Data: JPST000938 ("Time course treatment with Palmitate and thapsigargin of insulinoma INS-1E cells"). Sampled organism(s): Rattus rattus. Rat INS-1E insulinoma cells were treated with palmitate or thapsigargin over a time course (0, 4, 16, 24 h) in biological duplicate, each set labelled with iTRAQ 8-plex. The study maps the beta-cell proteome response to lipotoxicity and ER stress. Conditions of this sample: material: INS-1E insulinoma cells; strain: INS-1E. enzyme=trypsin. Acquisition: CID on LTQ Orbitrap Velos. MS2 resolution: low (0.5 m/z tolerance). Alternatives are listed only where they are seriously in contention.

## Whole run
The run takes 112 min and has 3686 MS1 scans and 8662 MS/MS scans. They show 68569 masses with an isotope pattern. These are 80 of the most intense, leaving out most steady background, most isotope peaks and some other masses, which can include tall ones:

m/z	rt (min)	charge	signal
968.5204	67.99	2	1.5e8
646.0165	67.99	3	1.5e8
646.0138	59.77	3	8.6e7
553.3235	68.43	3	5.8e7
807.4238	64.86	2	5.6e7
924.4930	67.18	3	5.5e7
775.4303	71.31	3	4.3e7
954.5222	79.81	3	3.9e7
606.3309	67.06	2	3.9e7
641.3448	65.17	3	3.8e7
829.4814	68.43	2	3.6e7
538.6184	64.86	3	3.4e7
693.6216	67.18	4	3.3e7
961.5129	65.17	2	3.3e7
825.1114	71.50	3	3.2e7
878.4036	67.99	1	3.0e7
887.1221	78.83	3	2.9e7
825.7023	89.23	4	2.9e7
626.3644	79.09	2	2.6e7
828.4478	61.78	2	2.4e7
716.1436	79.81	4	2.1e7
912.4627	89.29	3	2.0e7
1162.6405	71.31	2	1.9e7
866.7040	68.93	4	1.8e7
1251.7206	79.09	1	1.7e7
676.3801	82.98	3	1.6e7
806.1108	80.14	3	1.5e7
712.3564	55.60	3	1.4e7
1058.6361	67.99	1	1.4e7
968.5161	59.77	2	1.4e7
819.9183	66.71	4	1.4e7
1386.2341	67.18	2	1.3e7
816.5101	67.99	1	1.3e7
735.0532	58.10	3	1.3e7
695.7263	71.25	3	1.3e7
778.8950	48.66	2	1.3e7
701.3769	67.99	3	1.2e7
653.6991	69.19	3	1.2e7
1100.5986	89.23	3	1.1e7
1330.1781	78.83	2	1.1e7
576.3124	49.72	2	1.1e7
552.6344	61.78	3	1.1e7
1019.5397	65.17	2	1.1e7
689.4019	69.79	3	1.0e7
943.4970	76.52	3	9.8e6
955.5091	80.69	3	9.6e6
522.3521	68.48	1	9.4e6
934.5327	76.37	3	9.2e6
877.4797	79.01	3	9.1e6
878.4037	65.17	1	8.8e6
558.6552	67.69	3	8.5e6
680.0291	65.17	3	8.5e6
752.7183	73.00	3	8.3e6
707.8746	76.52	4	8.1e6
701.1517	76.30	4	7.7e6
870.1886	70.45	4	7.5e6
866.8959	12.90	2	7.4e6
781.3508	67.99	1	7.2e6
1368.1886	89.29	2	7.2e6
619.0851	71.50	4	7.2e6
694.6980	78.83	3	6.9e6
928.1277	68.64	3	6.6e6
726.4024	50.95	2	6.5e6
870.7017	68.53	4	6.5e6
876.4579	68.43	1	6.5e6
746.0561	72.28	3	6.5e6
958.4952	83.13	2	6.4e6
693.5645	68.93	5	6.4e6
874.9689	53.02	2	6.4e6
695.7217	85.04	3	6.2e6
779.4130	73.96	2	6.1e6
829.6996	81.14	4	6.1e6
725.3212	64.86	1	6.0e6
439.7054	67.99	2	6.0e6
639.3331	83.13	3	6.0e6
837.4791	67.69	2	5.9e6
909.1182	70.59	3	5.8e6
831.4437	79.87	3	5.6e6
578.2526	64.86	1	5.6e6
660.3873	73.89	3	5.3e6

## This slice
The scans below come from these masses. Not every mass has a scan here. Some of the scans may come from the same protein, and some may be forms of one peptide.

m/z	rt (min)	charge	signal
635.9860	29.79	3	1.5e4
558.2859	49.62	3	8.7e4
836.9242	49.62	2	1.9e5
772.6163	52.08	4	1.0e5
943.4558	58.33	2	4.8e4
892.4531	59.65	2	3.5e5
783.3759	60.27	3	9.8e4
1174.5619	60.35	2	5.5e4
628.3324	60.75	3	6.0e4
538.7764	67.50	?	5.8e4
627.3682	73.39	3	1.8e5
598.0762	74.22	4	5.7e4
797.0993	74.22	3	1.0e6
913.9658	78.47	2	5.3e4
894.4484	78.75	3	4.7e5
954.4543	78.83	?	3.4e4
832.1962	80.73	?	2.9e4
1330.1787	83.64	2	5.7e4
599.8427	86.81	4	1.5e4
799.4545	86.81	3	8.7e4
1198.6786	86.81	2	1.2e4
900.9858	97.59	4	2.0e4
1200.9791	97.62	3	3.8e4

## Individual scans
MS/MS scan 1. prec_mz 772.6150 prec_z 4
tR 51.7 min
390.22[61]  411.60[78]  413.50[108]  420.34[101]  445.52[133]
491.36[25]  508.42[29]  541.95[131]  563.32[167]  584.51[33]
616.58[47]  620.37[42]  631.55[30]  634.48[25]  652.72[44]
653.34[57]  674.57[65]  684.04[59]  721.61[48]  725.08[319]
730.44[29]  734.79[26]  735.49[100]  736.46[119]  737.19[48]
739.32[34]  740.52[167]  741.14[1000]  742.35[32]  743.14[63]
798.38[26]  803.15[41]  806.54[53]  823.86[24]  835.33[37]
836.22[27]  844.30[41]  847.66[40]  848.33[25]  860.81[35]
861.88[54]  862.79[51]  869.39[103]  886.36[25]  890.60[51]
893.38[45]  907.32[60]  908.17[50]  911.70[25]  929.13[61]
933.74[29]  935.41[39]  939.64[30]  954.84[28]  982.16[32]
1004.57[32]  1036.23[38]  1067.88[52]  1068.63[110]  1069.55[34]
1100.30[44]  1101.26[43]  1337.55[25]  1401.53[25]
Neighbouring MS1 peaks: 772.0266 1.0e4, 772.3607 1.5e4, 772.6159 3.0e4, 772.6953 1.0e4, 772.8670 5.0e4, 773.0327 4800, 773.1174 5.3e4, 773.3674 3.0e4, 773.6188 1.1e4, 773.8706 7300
Ranking:
#1 [+304.2054]-DAEDAM[+31.9898]DAMDGAVLDGRELRVQM[+15.9949]AR | 15%
#2 [+304.2054]-DAEDAMDAM[+31.9898]DGAVLDGRELRVQM[+15.9949]AR | 15%
#3 something unlisted | 70%
Protein: Serine/arginine-rich splicing factor 2 (Srsf2, Q6PDU1, Rattus norvegicus), if the peptide is right
Peak identities, taking the likeliest candidate:
563.32  y15 3+
445.52  y7 2+
420.34  b1
735.49  b4
929.13  b15 2+
1100.30  b18 2+
844.30  y15 2+
491.36  b2
1401.53  b10

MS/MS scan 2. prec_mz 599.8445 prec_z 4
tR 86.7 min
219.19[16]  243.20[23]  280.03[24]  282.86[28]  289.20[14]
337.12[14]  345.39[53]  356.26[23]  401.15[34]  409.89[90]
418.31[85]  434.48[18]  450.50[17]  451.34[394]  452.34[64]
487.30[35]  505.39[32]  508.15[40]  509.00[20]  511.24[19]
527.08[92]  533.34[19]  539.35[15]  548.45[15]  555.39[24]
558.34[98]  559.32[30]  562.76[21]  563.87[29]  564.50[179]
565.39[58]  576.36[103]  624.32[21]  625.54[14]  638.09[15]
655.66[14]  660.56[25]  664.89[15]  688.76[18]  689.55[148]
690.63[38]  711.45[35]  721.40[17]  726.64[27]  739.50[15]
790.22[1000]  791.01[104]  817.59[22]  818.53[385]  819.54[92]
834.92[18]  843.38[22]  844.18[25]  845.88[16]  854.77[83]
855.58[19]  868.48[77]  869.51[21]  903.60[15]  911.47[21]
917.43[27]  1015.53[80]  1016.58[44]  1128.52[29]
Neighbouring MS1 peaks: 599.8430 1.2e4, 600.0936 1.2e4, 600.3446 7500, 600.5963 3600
Ranking:
#1 [+304.2054]-ISALEPQGDILDEFLK[+304.2054] | 99%
Protein: Katanin interacting protein (Katnip, F1LX85, Rattus norvegicus)
Peak identities:
790.22  y11 2+
451.34  y1
818.53  b5
564.50  y2
689.55  b4
576.36  b3
558.34  b3-H2O
819.54  b5 iso1
409.89  b5 2+
418.31  b1
854.77  y12 2+
452.34  y1 iso1
565.39  y2 iso1
690.63  b4 iso1
711.45  y3
487.30  b2-H2O
505.39  b2
559.32  b3-H2O iso1
282.86  y2 2+
356.26  y3 2+

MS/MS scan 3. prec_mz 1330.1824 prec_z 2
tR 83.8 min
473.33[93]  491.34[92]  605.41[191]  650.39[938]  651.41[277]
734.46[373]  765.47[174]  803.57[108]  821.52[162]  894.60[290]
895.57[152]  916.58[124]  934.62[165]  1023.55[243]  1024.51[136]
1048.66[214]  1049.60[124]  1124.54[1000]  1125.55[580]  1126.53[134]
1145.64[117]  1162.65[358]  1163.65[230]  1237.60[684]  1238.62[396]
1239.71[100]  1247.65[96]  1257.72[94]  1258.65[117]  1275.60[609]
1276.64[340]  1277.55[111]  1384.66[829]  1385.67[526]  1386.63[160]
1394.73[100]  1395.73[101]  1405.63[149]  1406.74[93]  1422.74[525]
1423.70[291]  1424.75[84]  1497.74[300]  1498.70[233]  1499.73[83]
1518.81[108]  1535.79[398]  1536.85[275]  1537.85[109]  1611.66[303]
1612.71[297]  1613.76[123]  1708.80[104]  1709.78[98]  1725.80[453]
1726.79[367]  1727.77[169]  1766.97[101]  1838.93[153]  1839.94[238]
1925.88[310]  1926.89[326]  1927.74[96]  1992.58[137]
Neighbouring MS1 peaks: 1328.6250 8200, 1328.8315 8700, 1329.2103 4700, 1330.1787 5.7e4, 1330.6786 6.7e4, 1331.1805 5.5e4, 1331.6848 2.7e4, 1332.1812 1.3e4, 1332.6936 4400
Ranking:
#1 [+304.2054]-SVNESLNNLFITEEDYQALR | 99%
Protein: Clathrin heavy chain 1 (Cltc, P11442, Rattus norvegicus)
Peak identities:
1124.54  y9
650.39  y5
1384.66  y11
1237.60  y10
1275.60  b9
1125.55  y9 iso1
1385.67  y11 iso1
1422.74  b10
1725.80  y14
1535.79  b11
1238.62  y10 iso1
734.46  b4
1726.79  y14 iso1
1162.65  b8
1276.64  b9 iso1
1926.89  y16 iso1
1925.88  y16
1611.66  y13
1497.74  y12
1612.71  y13 iso1
1423.70  b10 iso1
894.60  y7
651.41  y5 iso1
1536.85  b11 iso1
1023.55  y8
1498.70  y12 iso1
1163.65  b8 iso1
1048.66  b7
605.41  b3
765.47  y6
934.62  b6
821.52  b5
1838.93  y15
895.57  y7 iso1
1405.63  b10-NH3
1024.51  y8 iso1
916.58  b6-H2O
1049.60  b7 iso1
1258.65  b9-NH3
1145.64  b8-NH3
1518.81  b11-NH3
1708.80  y14-NH3
1394.73  a10
1709.78  y14-NH3 iso1
1247.65  a9
1257.72  b9-H2O
473.33  b2-H2O
1406.74  b10-NH3 iso1
491.34  b2

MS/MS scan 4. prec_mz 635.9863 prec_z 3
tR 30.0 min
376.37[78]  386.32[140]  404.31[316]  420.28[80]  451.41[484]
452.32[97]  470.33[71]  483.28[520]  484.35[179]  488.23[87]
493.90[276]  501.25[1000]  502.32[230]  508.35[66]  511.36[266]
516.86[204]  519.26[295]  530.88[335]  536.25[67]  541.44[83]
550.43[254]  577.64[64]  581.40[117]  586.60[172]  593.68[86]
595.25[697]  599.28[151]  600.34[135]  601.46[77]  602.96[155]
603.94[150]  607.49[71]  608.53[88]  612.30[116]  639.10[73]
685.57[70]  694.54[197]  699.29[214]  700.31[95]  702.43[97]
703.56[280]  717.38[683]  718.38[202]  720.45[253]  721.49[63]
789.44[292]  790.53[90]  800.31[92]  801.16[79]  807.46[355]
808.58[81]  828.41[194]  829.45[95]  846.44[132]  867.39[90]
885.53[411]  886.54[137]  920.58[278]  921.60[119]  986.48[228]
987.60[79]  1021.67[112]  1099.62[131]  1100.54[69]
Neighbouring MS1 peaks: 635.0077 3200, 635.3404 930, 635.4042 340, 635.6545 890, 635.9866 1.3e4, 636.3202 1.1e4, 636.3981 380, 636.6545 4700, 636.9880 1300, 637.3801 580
Ranking: not identified

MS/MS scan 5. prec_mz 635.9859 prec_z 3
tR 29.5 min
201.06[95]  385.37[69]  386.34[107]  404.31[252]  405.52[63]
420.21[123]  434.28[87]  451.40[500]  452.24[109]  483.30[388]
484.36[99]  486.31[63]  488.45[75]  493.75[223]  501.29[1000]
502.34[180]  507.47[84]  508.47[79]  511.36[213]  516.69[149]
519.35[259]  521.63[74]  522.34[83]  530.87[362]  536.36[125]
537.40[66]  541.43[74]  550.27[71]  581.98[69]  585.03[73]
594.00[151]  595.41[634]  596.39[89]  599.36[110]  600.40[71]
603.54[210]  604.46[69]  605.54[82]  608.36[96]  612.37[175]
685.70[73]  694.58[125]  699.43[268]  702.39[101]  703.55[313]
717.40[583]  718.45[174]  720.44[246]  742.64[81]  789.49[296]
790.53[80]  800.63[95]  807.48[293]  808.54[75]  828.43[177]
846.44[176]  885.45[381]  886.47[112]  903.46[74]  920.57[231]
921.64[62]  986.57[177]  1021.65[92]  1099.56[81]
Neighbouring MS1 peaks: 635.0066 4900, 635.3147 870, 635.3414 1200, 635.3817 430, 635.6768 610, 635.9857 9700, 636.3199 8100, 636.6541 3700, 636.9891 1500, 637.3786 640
Ranking:
#1 [+304.2054]-VDNSSLT[-18.0106]GESEPQTR | 80%
#2 something unlisted | 20%
Protein: Sodium/potassium-transporting ATPase subunit alpha-1 (Atp1a1, P06685, Rattus norvegicus) (or a close relative), if the peptide is right
Peak identities:
501.29  y4
595.41  b9 2+
717.40  y6
483.30  y4-H2O
530.87  b8 2+
703.55  b11 2+
789.49  b5-H2O
807.48  b5
699.43  y6-H2O
519.35  b2
404.31  y3 or b1
720.44  b4
920.57  b6
493.75  y9 2+
986.57  y9 or b7-NH3
828.43  y7-H2O
846.44  y7
612.37  y5-H2O
718.45  y6 iso1
594.00  y11 2+
694.58  y13 2+ or b11-H2O 2+
702.39  b4-H2O
484.36  y4-H2O iso1
1099.56  y10
790.53  b5-H2O iso1
808.54  b5 iso1
541.43  y10-H2O 2+
903.46  y8
585.03  y11-H2O 2+
550.27  y10 2+
921.64  b6 iso1

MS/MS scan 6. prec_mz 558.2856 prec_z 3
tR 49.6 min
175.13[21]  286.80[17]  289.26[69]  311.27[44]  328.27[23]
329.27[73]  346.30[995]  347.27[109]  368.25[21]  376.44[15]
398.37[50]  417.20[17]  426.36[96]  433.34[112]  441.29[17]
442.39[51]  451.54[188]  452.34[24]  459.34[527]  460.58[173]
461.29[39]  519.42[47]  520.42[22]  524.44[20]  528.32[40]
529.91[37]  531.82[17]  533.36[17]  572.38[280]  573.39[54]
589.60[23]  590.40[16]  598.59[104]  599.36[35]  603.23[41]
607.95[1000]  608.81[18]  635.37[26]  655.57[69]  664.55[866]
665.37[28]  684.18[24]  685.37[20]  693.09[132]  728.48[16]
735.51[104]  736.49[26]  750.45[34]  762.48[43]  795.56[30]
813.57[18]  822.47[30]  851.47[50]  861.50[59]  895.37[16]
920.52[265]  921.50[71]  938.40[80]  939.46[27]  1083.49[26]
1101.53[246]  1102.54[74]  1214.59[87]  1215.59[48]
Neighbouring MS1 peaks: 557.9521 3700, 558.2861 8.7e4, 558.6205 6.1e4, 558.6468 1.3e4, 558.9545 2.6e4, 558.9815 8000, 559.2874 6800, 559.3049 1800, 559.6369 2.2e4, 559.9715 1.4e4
Ranking:
#1 [+304.2054]-QSDDTSYLLGNR | 99%
Protein: Hypothetical LOC298077 (Stra6l, A6IJA5, Rattus norvegicus)
Peak identities:
607.95  b8 2+
346.30  y3
664.55  b9 2+
459.34  y4
572.38  y5
920.52  b6-H2O
1101.53  b7
693.09  b10 2+
433.34  b1
735.51  y6
426.36  b5 2+
1214.59  b8
938.40  b6
1102.54  b7 iso1
329.27  y3-NH3
289.26  y2
655.57  b9-H2O 2+
573.39  y5 iso1
442.39  y4-NH3
851.47  b5
1215.59  b8 iso1
750.45  b4
822.47  y7
939.46  b6 iso1
736.49  y6 iso1
635.37  b3
328.27  y3-H2O
368.25  y6 2+
175.13  y1

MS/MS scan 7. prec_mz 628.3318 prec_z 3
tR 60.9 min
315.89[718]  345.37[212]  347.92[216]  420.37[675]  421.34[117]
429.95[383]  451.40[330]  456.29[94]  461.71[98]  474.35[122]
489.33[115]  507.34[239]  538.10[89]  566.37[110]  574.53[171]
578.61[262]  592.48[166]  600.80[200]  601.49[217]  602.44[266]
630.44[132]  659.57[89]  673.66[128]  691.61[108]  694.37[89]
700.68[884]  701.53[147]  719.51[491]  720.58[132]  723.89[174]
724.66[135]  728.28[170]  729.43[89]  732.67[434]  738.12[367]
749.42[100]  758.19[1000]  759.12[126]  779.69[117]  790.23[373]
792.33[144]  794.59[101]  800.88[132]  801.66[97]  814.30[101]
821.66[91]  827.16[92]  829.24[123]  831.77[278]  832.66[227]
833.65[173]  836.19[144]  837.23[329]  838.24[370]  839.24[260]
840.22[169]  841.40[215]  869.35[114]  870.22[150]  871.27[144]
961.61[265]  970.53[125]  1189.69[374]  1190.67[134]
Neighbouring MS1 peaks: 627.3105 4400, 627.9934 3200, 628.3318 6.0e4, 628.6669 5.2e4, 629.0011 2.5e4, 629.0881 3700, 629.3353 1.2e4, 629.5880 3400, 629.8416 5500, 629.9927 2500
Ranking:
#1 [+304.2054]-DSIVLELDREM[+15.9949]SR | 99%
Protein: Coatomer subunit epsilon (Cope, A6KA59, Rattus norvegicus)
Peak identities:
420.37  b1
719.51  b4
732.67  y12 2+
1189.69  b8
738.12  b10 2+
602.44  b3-H2O
961.61  b6
507.34  b2
347.92  y5 2+
592.48  a3
1190.67  b8 iso1
720.58  b4 iso1
673.66  b9 2+
421.34  b1 iso1
489.33  b2-H2O
461.71  y7 2+
538.10  b7 2+
694.37  y5

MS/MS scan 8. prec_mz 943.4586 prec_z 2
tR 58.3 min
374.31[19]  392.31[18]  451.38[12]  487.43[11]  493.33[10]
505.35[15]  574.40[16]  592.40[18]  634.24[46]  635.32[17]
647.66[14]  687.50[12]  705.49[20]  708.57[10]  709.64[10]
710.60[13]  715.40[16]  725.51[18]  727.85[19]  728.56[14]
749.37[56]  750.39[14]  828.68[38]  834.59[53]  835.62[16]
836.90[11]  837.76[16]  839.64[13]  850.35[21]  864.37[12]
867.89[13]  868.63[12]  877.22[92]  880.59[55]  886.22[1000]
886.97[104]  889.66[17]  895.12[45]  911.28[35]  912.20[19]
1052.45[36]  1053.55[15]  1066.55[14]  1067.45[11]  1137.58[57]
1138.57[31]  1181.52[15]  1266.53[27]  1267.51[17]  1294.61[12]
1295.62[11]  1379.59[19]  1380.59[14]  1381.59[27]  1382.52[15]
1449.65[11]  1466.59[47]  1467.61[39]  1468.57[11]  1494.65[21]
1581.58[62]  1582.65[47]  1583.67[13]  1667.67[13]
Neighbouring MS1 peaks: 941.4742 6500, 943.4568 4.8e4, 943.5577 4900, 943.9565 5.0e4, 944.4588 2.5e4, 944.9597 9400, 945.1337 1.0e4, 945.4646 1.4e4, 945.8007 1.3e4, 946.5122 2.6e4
Ranking:
#1 [+304.2054]-SLSLESTDRGSW[+31.9898]DP | 80%
#2 something unlisted | 20%
Protein: Serine/threonine-protein kinase MRCK alpha (Cdc42bpa, O54874, Rattus norvegicus), if the peptide is right
Peak identities:
886.22  b13 2+
877.22  b13-H2O 2+
1137.58  b8
749.37  y6
834.59  b5
828.68  b12 2+
1052.45  y9
1138.57  b8 iso1
1381.59  y12
1494.65  y13
835.62  b5 iso1
1382.52  y12 iso1
1053.55  y9 iso1
750.39  y6 iso1

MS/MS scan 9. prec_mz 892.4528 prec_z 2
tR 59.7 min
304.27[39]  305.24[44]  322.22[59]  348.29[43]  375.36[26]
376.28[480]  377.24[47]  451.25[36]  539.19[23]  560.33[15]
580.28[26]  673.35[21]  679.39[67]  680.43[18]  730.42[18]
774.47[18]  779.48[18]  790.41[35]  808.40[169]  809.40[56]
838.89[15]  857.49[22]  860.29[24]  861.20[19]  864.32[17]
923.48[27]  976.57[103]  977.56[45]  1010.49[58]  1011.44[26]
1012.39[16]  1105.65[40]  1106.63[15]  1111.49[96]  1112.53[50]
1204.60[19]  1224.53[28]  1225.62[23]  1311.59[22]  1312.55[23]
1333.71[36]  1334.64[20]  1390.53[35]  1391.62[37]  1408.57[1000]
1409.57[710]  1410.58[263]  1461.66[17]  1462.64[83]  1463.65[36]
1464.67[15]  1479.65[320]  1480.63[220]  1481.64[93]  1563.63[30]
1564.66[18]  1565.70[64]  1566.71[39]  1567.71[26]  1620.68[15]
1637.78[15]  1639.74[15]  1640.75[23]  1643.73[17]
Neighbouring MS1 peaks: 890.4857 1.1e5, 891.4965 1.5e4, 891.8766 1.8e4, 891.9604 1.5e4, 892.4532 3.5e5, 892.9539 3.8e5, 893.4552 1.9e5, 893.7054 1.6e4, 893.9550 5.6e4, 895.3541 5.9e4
Ranking:
#1 [+304.2054]-APSLTSDEVEEFR | 99%
Protein: ATP-dependent RNA helicase (Ddx10, D3ZBY5, Rattus norvegicus)
Peak identities:
1408.57  y12
1409.57  y12 iso1
376.28  b1
808.40  y6
976.57  b7
1111.49  y9
1462.64  b11
679.39  y5
322.22  y2
1010.49  y8
809.40  y6 iso1
1112.53  y9 iso1
377.24  b1 iso1
977.56  b7 iso1
305.24  y2-NH3
348.29  a1
1105.65  b8
304.27  y2-H2O
1391.62  y12-NH3
1333.71  b10
451.25  y3
1463.65  b11 iso1
790.41  y6-H2O
1224.53  y10
923.48  y7
580.28  y4
1011.44  y8 iso1
1225.62  y10 iso1
1311.59  y11
673.35  b4
1334.64  b10 iso1
774.47  b5
680.43  y5 iso1
1106.63  b8 iso1
560.33  b3

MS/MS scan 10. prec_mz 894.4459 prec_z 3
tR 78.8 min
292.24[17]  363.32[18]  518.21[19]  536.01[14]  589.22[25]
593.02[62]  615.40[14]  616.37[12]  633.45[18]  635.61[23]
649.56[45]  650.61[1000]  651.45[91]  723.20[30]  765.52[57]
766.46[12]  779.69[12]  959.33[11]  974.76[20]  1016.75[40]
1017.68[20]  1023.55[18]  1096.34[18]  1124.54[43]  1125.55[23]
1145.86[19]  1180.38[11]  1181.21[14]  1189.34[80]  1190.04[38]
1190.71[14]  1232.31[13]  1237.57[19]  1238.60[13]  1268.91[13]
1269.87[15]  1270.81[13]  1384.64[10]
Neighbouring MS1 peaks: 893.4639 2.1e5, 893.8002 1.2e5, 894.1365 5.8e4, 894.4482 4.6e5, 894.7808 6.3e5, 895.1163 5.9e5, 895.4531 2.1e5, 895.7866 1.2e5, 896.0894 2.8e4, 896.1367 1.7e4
Ranking:
#1 [+304.2054]-SVNESLNNLFITEEDYQALR + a sodium ion in place of a proton (+21.982 Da) (site open) | 40%
#2 something unlisted | 60%
Protein: Clathrin heavy chain 1 (Cltc, P11442, Rattus norvegicus), if the peptide is right
Peak identities:
650.61  y5
651.45  y5 iso1
593.02  b8 2+
765.52  y6
649.56  b9 2+
1124.54  y9
1016.75  b15 2+
723.20  b10 2+
1125.55  y9 iso1
766.46  y6 iso1

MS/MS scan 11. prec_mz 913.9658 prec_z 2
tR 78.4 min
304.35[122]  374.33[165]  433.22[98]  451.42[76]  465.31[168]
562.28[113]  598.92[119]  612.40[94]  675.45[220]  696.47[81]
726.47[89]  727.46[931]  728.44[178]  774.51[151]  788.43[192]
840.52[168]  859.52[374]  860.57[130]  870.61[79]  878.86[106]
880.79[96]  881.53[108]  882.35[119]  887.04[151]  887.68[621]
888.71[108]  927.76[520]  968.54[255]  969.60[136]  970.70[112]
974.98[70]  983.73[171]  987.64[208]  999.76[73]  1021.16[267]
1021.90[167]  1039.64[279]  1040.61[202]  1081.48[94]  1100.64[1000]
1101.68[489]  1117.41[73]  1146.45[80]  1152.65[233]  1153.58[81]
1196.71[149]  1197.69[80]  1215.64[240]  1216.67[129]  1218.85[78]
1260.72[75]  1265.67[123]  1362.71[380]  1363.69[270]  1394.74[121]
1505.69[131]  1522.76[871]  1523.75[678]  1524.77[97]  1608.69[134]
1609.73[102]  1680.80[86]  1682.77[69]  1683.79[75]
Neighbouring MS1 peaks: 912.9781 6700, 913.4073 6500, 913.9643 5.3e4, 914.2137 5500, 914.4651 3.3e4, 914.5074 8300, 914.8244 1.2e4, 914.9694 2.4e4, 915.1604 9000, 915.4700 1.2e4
Ranking:
#1 [+304.2054]-C[+57.0215]FDLQALLEEER | 99%
Protein: Sarcolemmal membrane-associated protein (Slmap, A0A8I5ZPF2, Rattus norvegicus)
Peak identities:
1100.64  y9
727.46  b3
1101.68  y9 iso1
1362.71  y11
859.52  y7
1039.64  b6
1363.69  y11 iso1
968.54  b5
1215.64  y10
1152.65  b7
675.45  y5
987.64  y8
1040.61  b6 iso1
788.43  y6
728.44  b3 iso1
840.52  b4
465.31  b1
860.57  y7 iso1
1216.67  y10 iso1
1265.67  b8
304.35  y2
1394.74  b9
562.28  y4
433.22  y3
612.40  b2
1153.58  b7 iso1

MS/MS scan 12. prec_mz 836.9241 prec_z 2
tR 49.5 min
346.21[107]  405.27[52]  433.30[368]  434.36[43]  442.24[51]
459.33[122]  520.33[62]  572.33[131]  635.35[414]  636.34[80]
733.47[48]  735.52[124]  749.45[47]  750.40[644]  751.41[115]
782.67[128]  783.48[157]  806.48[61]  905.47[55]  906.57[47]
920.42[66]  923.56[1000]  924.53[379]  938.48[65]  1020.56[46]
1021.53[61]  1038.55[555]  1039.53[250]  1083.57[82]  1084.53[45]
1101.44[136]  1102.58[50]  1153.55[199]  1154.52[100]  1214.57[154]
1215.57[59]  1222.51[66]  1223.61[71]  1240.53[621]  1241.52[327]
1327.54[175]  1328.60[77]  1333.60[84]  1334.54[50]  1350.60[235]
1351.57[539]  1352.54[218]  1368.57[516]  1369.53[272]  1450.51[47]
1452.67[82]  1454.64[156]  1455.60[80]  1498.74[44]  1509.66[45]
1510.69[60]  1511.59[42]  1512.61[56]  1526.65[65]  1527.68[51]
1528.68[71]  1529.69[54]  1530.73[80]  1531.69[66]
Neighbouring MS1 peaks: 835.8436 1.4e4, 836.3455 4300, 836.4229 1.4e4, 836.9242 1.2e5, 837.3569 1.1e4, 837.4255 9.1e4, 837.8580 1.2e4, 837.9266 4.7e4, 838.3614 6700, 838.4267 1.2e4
Same neutral mass as scan 6, in a different charge state and at about the same time. Recurring here: scan 6's b4, b6, b7, b8, y3, y4, y5 and y6.
Ranking:
#1 [+304.2054]-QSDDTSYLLGNR | 99%
Protein: Hypothetical LOC298077 (Stra6l, A6IJA5, Rattus norvegicus)
Peak identities:
923.56  y8
750.40  b4
1240.53  y11
1038.55  y9
635.35  b3
924.53  y8 iso1
433.30  b1
1241.52  y11 iso1
1039.53  y9 iso1
1153.55  y10
1327.54  b9
1214.57  b8
1101.44  b7
572.33  y5
735.52  y6
459.33  y4
751.41  b4 iso1
346.21  y3
1154.52  y10 iso1
1083.57  b7-H2O
636.34  b3 iso1
1328.60  b9 iso1
1223.61  y11-NH3
920.42  b6-H2O
1222.51  y11-H2O
938.48  b6
520.33  b2
1021.53  y9-NH3
1215.57  b8 iso1
905.47  y8-H2O
405.27  a1
442.24  y4-NH3
1102.58  b7 iso1
733.47  b4-NH3
1020.56  y9-H2O
1498.74  b11
434.36  b1 iso1

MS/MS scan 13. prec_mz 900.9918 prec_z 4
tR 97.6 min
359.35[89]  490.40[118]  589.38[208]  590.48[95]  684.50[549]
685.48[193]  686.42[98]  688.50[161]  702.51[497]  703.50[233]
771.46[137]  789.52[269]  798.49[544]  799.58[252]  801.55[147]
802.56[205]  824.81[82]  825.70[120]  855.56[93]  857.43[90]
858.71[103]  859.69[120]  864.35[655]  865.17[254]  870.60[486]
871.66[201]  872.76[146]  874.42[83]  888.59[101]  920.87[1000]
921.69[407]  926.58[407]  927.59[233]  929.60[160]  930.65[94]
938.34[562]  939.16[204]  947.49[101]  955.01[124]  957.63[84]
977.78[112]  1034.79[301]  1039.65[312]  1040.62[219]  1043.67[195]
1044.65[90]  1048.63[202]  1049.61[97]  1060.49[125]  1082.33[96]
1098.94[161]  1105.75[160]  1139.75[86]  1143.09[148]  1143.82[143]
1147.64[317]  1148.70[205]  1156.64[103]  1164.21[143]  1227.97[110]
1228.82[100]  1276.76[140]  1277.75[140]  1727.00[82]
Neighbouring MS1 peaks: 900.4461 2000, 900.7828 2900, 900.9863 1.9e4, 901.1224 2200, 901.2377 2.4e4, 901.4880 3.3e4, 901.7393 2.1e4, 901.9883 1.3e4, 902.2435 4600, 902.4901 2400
Ranking:
#1 [+304.2054]-GQVLSVC[+57.0215]VEEENIIPYITNVLQNPDLALR | 90%
Protein: Clathrin heavy chain 1 (Cltc, P11442, Rattus norvegicus)
Peak identities:
920.87  y16 2+
864.35  y15 2+
938.34  b14 2+
684.50  y6
798.49  y7
702.51  b4
870.60  b6-H2O
926.58  y8
1147.64  b8
1039.65  y9
789.52  b5
799.58  y7 iso1
703.50  b4 iso1
927.59  y8 iso1
1040.62  y9 iso1
589.38  b3
1148.70  b8 iso1
1048.63  b7
871.66  b6-H2O iso1
1098.94  y19 2+
1276.76  b9
1277.75  b9 iso1
771.46  b5-H2O
490.40  b2
1227.97  y21 2+
888.59  b6
1049.61  b7 iso1
590.48  b3 iso1
359.35  y3
1727.00  y15

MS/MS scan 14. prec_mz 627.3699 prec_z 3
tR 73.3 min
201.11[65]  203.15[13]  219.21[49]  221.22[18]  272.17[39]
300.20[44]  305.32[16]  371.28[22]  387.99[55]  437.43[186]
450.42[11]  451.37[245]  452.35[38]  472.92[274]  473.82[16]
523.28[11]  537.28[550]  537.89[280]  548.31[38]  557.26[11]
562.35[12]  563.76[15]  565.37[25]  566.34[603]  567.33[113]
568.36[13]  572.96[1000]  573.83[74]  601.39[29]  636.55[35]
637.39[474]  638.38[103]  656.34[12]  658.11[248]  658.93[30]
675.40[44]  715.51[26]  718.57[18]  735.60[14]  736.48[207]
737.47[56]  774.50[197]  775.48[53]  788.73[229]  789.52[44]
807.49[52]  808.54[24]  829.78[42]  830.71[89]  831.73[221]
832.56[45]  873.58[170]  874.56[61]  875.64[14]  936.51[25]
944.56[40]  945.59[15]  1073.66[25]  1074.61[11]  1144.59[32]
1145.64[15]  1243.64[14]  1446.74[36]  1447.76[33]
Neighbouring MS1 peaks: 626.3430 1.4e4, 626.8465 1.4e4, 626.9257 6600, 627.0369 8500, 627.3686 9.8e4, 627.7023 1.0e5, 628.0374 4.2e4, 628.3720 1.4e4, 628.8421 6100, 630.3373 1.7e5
Ranking:
#1 [+304.2054]-DAALVVAEAVADK[+304.2054] | 99%
Protein: Ran GTPase-activating protein 1 (Rangap1, A0A0G2K5R3, Rattus norvegicus)
Peak identities:
572.96  b9 2+
566.34  y2
537.28  b8 2+
637.39  y3
472.92  b7 2+
658.11  b11 2+
451.37  y1
736.48  y4
774.50  b5
437.43  b6 2+
873.58  b6
567.33  y2 iso1
638.38  y3 iso1
874.56  b6 iso1
737.47  y4 iso1
775.48  b5 iso1
807.49  y5
675.40  b4
944.56  b7
548.31  y2-H2O
452.35  y1 iso1
1144.59  b9
715.51  b12 2+
1073.66  b8
936.51  y6
808.54  y5 iso1
945.59  b7 iso1
1145.64  b9 iso1
562.35  b3
1074.61  b8 iso1

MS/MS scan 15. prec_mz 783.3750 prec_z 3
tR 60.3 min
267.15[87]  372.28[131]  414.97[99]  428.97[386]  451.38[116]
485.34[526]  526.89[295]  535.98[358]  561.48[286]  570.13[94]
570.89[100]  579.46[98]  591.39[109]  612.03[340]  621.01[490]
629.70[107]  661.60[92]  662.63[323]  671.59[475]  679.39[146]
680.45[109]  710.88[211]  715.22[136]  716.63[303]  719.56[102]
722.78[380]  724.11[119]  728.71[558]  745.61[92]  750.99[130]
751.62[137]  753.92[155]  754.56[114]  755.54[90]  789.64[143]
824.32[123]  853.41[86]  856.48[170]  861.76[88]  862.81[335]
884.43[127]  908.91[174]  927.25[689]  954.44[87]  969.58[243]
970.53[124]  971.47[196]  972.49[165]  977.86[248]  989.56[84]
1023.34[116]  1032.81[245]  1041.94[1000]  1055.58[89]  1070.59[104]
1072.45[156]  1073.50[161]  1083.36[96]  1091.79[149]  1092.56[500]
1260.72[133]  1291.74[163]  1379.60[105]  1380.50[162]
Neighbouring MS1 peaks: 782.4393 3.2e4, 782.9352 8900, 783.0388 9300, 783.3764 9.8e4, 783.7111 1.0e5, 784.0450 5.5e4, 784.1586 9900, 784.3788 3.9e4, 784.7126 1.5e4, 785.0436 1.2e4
Ranking:
#1 [+304.2054]-HGDEIITSTTSNYETQTF | 99%
Protein: Pre-mRNA-processing-splicing factor 8 (Prpf8, G3V6H2, Rattus norvegicus)
Peak identities:
1041.94  b16 2+
927.25  b14 2+
485.34  b6 2+
621.01  b9-H2O 2+
671.59  b10-H2O 2+
428.97  b5 2+
535.98  b7 2+
862.81  b13 2+
977.86  b15 2+
969.58  b6
971.47  y8-H2O
856.48  b5
372.28  b4 2+
884.43  y7-H2O
970.53  b6 iso1
724.11  b11 2+
629.70  b9 2+
1379.60  y12
1070.59  b7
579.46  b8 2+
267.15  y2
853.41  b13-H2O 2+
989.56  y8

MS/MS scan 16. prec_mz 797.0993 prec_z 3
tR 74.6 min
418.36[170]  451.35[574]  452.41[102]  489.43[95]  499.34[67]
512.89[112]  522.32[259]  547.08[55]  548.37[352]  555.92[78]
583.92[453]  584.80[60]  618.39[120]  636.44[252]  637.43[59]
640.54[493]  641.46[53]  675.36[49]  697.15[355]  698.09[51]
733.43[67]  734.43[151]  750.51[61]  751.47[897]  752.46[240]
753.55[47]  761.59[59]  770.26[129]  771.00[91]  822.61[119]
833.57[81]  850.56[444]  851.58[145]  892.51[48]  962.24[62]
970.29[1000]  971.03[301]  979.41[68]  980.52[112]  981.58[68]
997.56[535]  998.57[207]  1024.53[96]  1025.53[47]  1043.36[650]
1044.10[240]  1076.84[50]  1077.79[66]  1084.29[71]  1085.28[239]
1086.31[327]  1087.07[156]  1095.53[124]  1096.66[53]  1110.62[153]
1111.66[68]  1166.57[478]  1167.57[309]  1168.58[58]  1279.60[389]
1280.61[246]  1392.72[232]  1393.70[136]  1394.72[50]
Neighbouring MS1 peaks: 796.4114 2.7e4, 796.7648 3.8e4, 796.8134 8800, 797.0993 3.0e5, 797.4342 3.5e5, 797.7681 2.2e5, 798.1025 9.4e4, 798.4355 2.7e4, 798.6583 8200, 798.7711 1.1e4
Ranking:
#1 [+304.2054]-IAEGFSDAALIM[+15.9949]VDNAK[+304.2054] | 99%
Protein: ER membrane protein complex subunit 8 (Emc8, Q5FVL2, Rattus norvegicus)
Peak identities:
970.29  b16 2+
751.47  y4
451.35  y1
997.56  y6
640.54  b10 2+
1166.57  b9
583.92  b9 2+
850.56  y5
1279.60  b10
697.15  b11 2+
548.37  b8 2+
1167.57  b9 iso1
522.32  y2
636.44  y3
1280.61  b10 iso1
752.46  y4 iso1
1392.72  b11
998.57  y6 iso1
418.36  b1
1110.62  y7
734.43  y4-NH3
851.58  y5 iso1
1393.70  b11 iso1
770.26  b12 2+
1095.53  b8
618.39  b3
822.61  b5
512.89  b7 2+
980.52  y6-NH3
452.41  y1 iso1
1024.53  b7
489.43  b2
833.57  y5-NH3
555.92  y7 2+
1111.66  y7 iso1
981.58  y6-NH3 iso1
499.34  y6 2+
733.43  y4-H2O
637.43  y3 iso1
761.59  b12-H2O 2+
1096.66  b8 iso1
675.36  b4
1025.53  b7 iso1

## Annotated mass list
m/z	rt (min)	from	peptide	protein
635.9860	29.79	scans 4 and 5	[+304.2054]-VDNSSLT[-18.0106]GESEPQTR (uncertain)	Atp1a1 (or a close relative), if the peptide is right
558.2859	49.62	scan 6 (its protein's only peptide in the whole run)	[+304.2054]-QSDDTSYLLGNR	Stra6l (rests on one peptide)
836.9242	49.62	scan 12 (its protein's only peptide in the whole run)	[+304.2054]-QSDDTSYLLGNR	Stra6l (rests on one peptide)
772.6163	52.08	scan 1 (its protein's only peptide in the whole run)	[+304.2054]-DAEDAM[+31.9898]DAMDGAVLDGRELRVQM[+15.9949]AR (only a guess)	Srsf2, if the peptide is right (rests on one peptide)
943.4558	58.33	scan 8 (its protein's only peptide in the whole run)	[+304.2054]-SLSLESTDRGSW[+31.9898]DP (uncertain)	Cdc42bpa, if the peptide is right (rests on one peptide)
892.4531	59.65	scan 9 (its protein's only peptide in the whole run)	[+304.2054]-APSLTSDEVEEFR	Ddx10 (rests on one peptide)
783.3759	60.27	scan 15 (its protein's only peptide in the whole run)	[+304.2054]-HGDEIITSTTSNYETQTF	Prpf8 (rests on one peptide)
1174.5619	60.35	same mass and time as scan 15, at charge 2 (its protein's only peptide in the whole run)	[+304.2054]-HGDEIITSTTSNYETQTF	Prpf8 (rests on one peptide)
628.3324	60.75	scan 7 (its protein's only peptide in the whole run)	[+304.2054]-DSIVLELDREM[+15.9949]SR	Cope (rests on one peptide)
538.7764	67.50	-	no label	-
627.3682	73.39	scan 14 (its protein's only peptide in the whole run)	[+304.2054]-DAALVVAEAVADK[+304.2054]	Rangap1 (rests on one peptide)
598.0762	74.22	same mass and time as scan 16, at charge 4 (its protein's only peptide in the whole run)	[+304.2054]-IAEGFSDAALIM[+15.9949]VDNAK[+304.2054]	Emc8 (rests on one peptide)
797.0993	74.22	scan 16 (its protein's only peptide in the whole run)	[+304.2054]-IAEGFSDAALIM[+15.9949]VDNAK[+304.2054]	Emc8 (rests on one peptide)
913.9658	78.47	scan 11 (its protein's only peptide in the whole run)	[+304.2054]-C[+57.0215]FDLQALLEEER	Slmap (rests on one peptide)
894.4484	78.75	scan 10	[+304.2054]-SVNESLNNLFITEEDYQALR plus a sodium ion in place of a proton (+21.982 Da), site not determined (only a guess)	Cltc, if the peptide is right
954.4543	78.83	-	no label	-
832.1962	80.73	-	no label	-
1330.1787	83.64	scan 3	[+304.2054]-SVNESLNNLFITEEDYQALR	Cltc
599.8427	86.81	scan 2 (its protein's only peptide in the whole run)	[+304.2054]-ISALEPQGDILDEFLK[+304.2054]	Katnip (rests on one peptide)
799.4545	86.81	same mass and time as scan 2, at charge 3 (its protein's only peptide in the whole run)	[+304.2054]-ISALEPQGDILDEFLK[+304.2054]	Katnip (rests on one peptide)
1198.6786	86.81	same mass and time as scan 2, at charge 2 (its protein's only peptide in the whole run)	[+304.2054]-ISALEPQGDILDEFLK[+304.2054]	Katnip (rests on one peptide)
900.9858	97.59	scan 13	[+304.2054]-GQVLSVC[+57.0215]VEEENIIPYITNVLQNPDLALR	Cltc
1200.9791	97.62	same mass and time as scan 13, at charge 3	[+304.2054]-GQVLSVC[+57.0215]VEEENIIPYITNVLQNPDLALR	Cltc

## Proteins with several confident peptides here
- Scans 3 and 13: 2 peptides of Clathrin heavy chain 1 (Cltc, P11442, Rattus norvegicus). These scans cover residues 322-350 and 1462-1481 of its 1675 residues. Scan 10 may belong here too.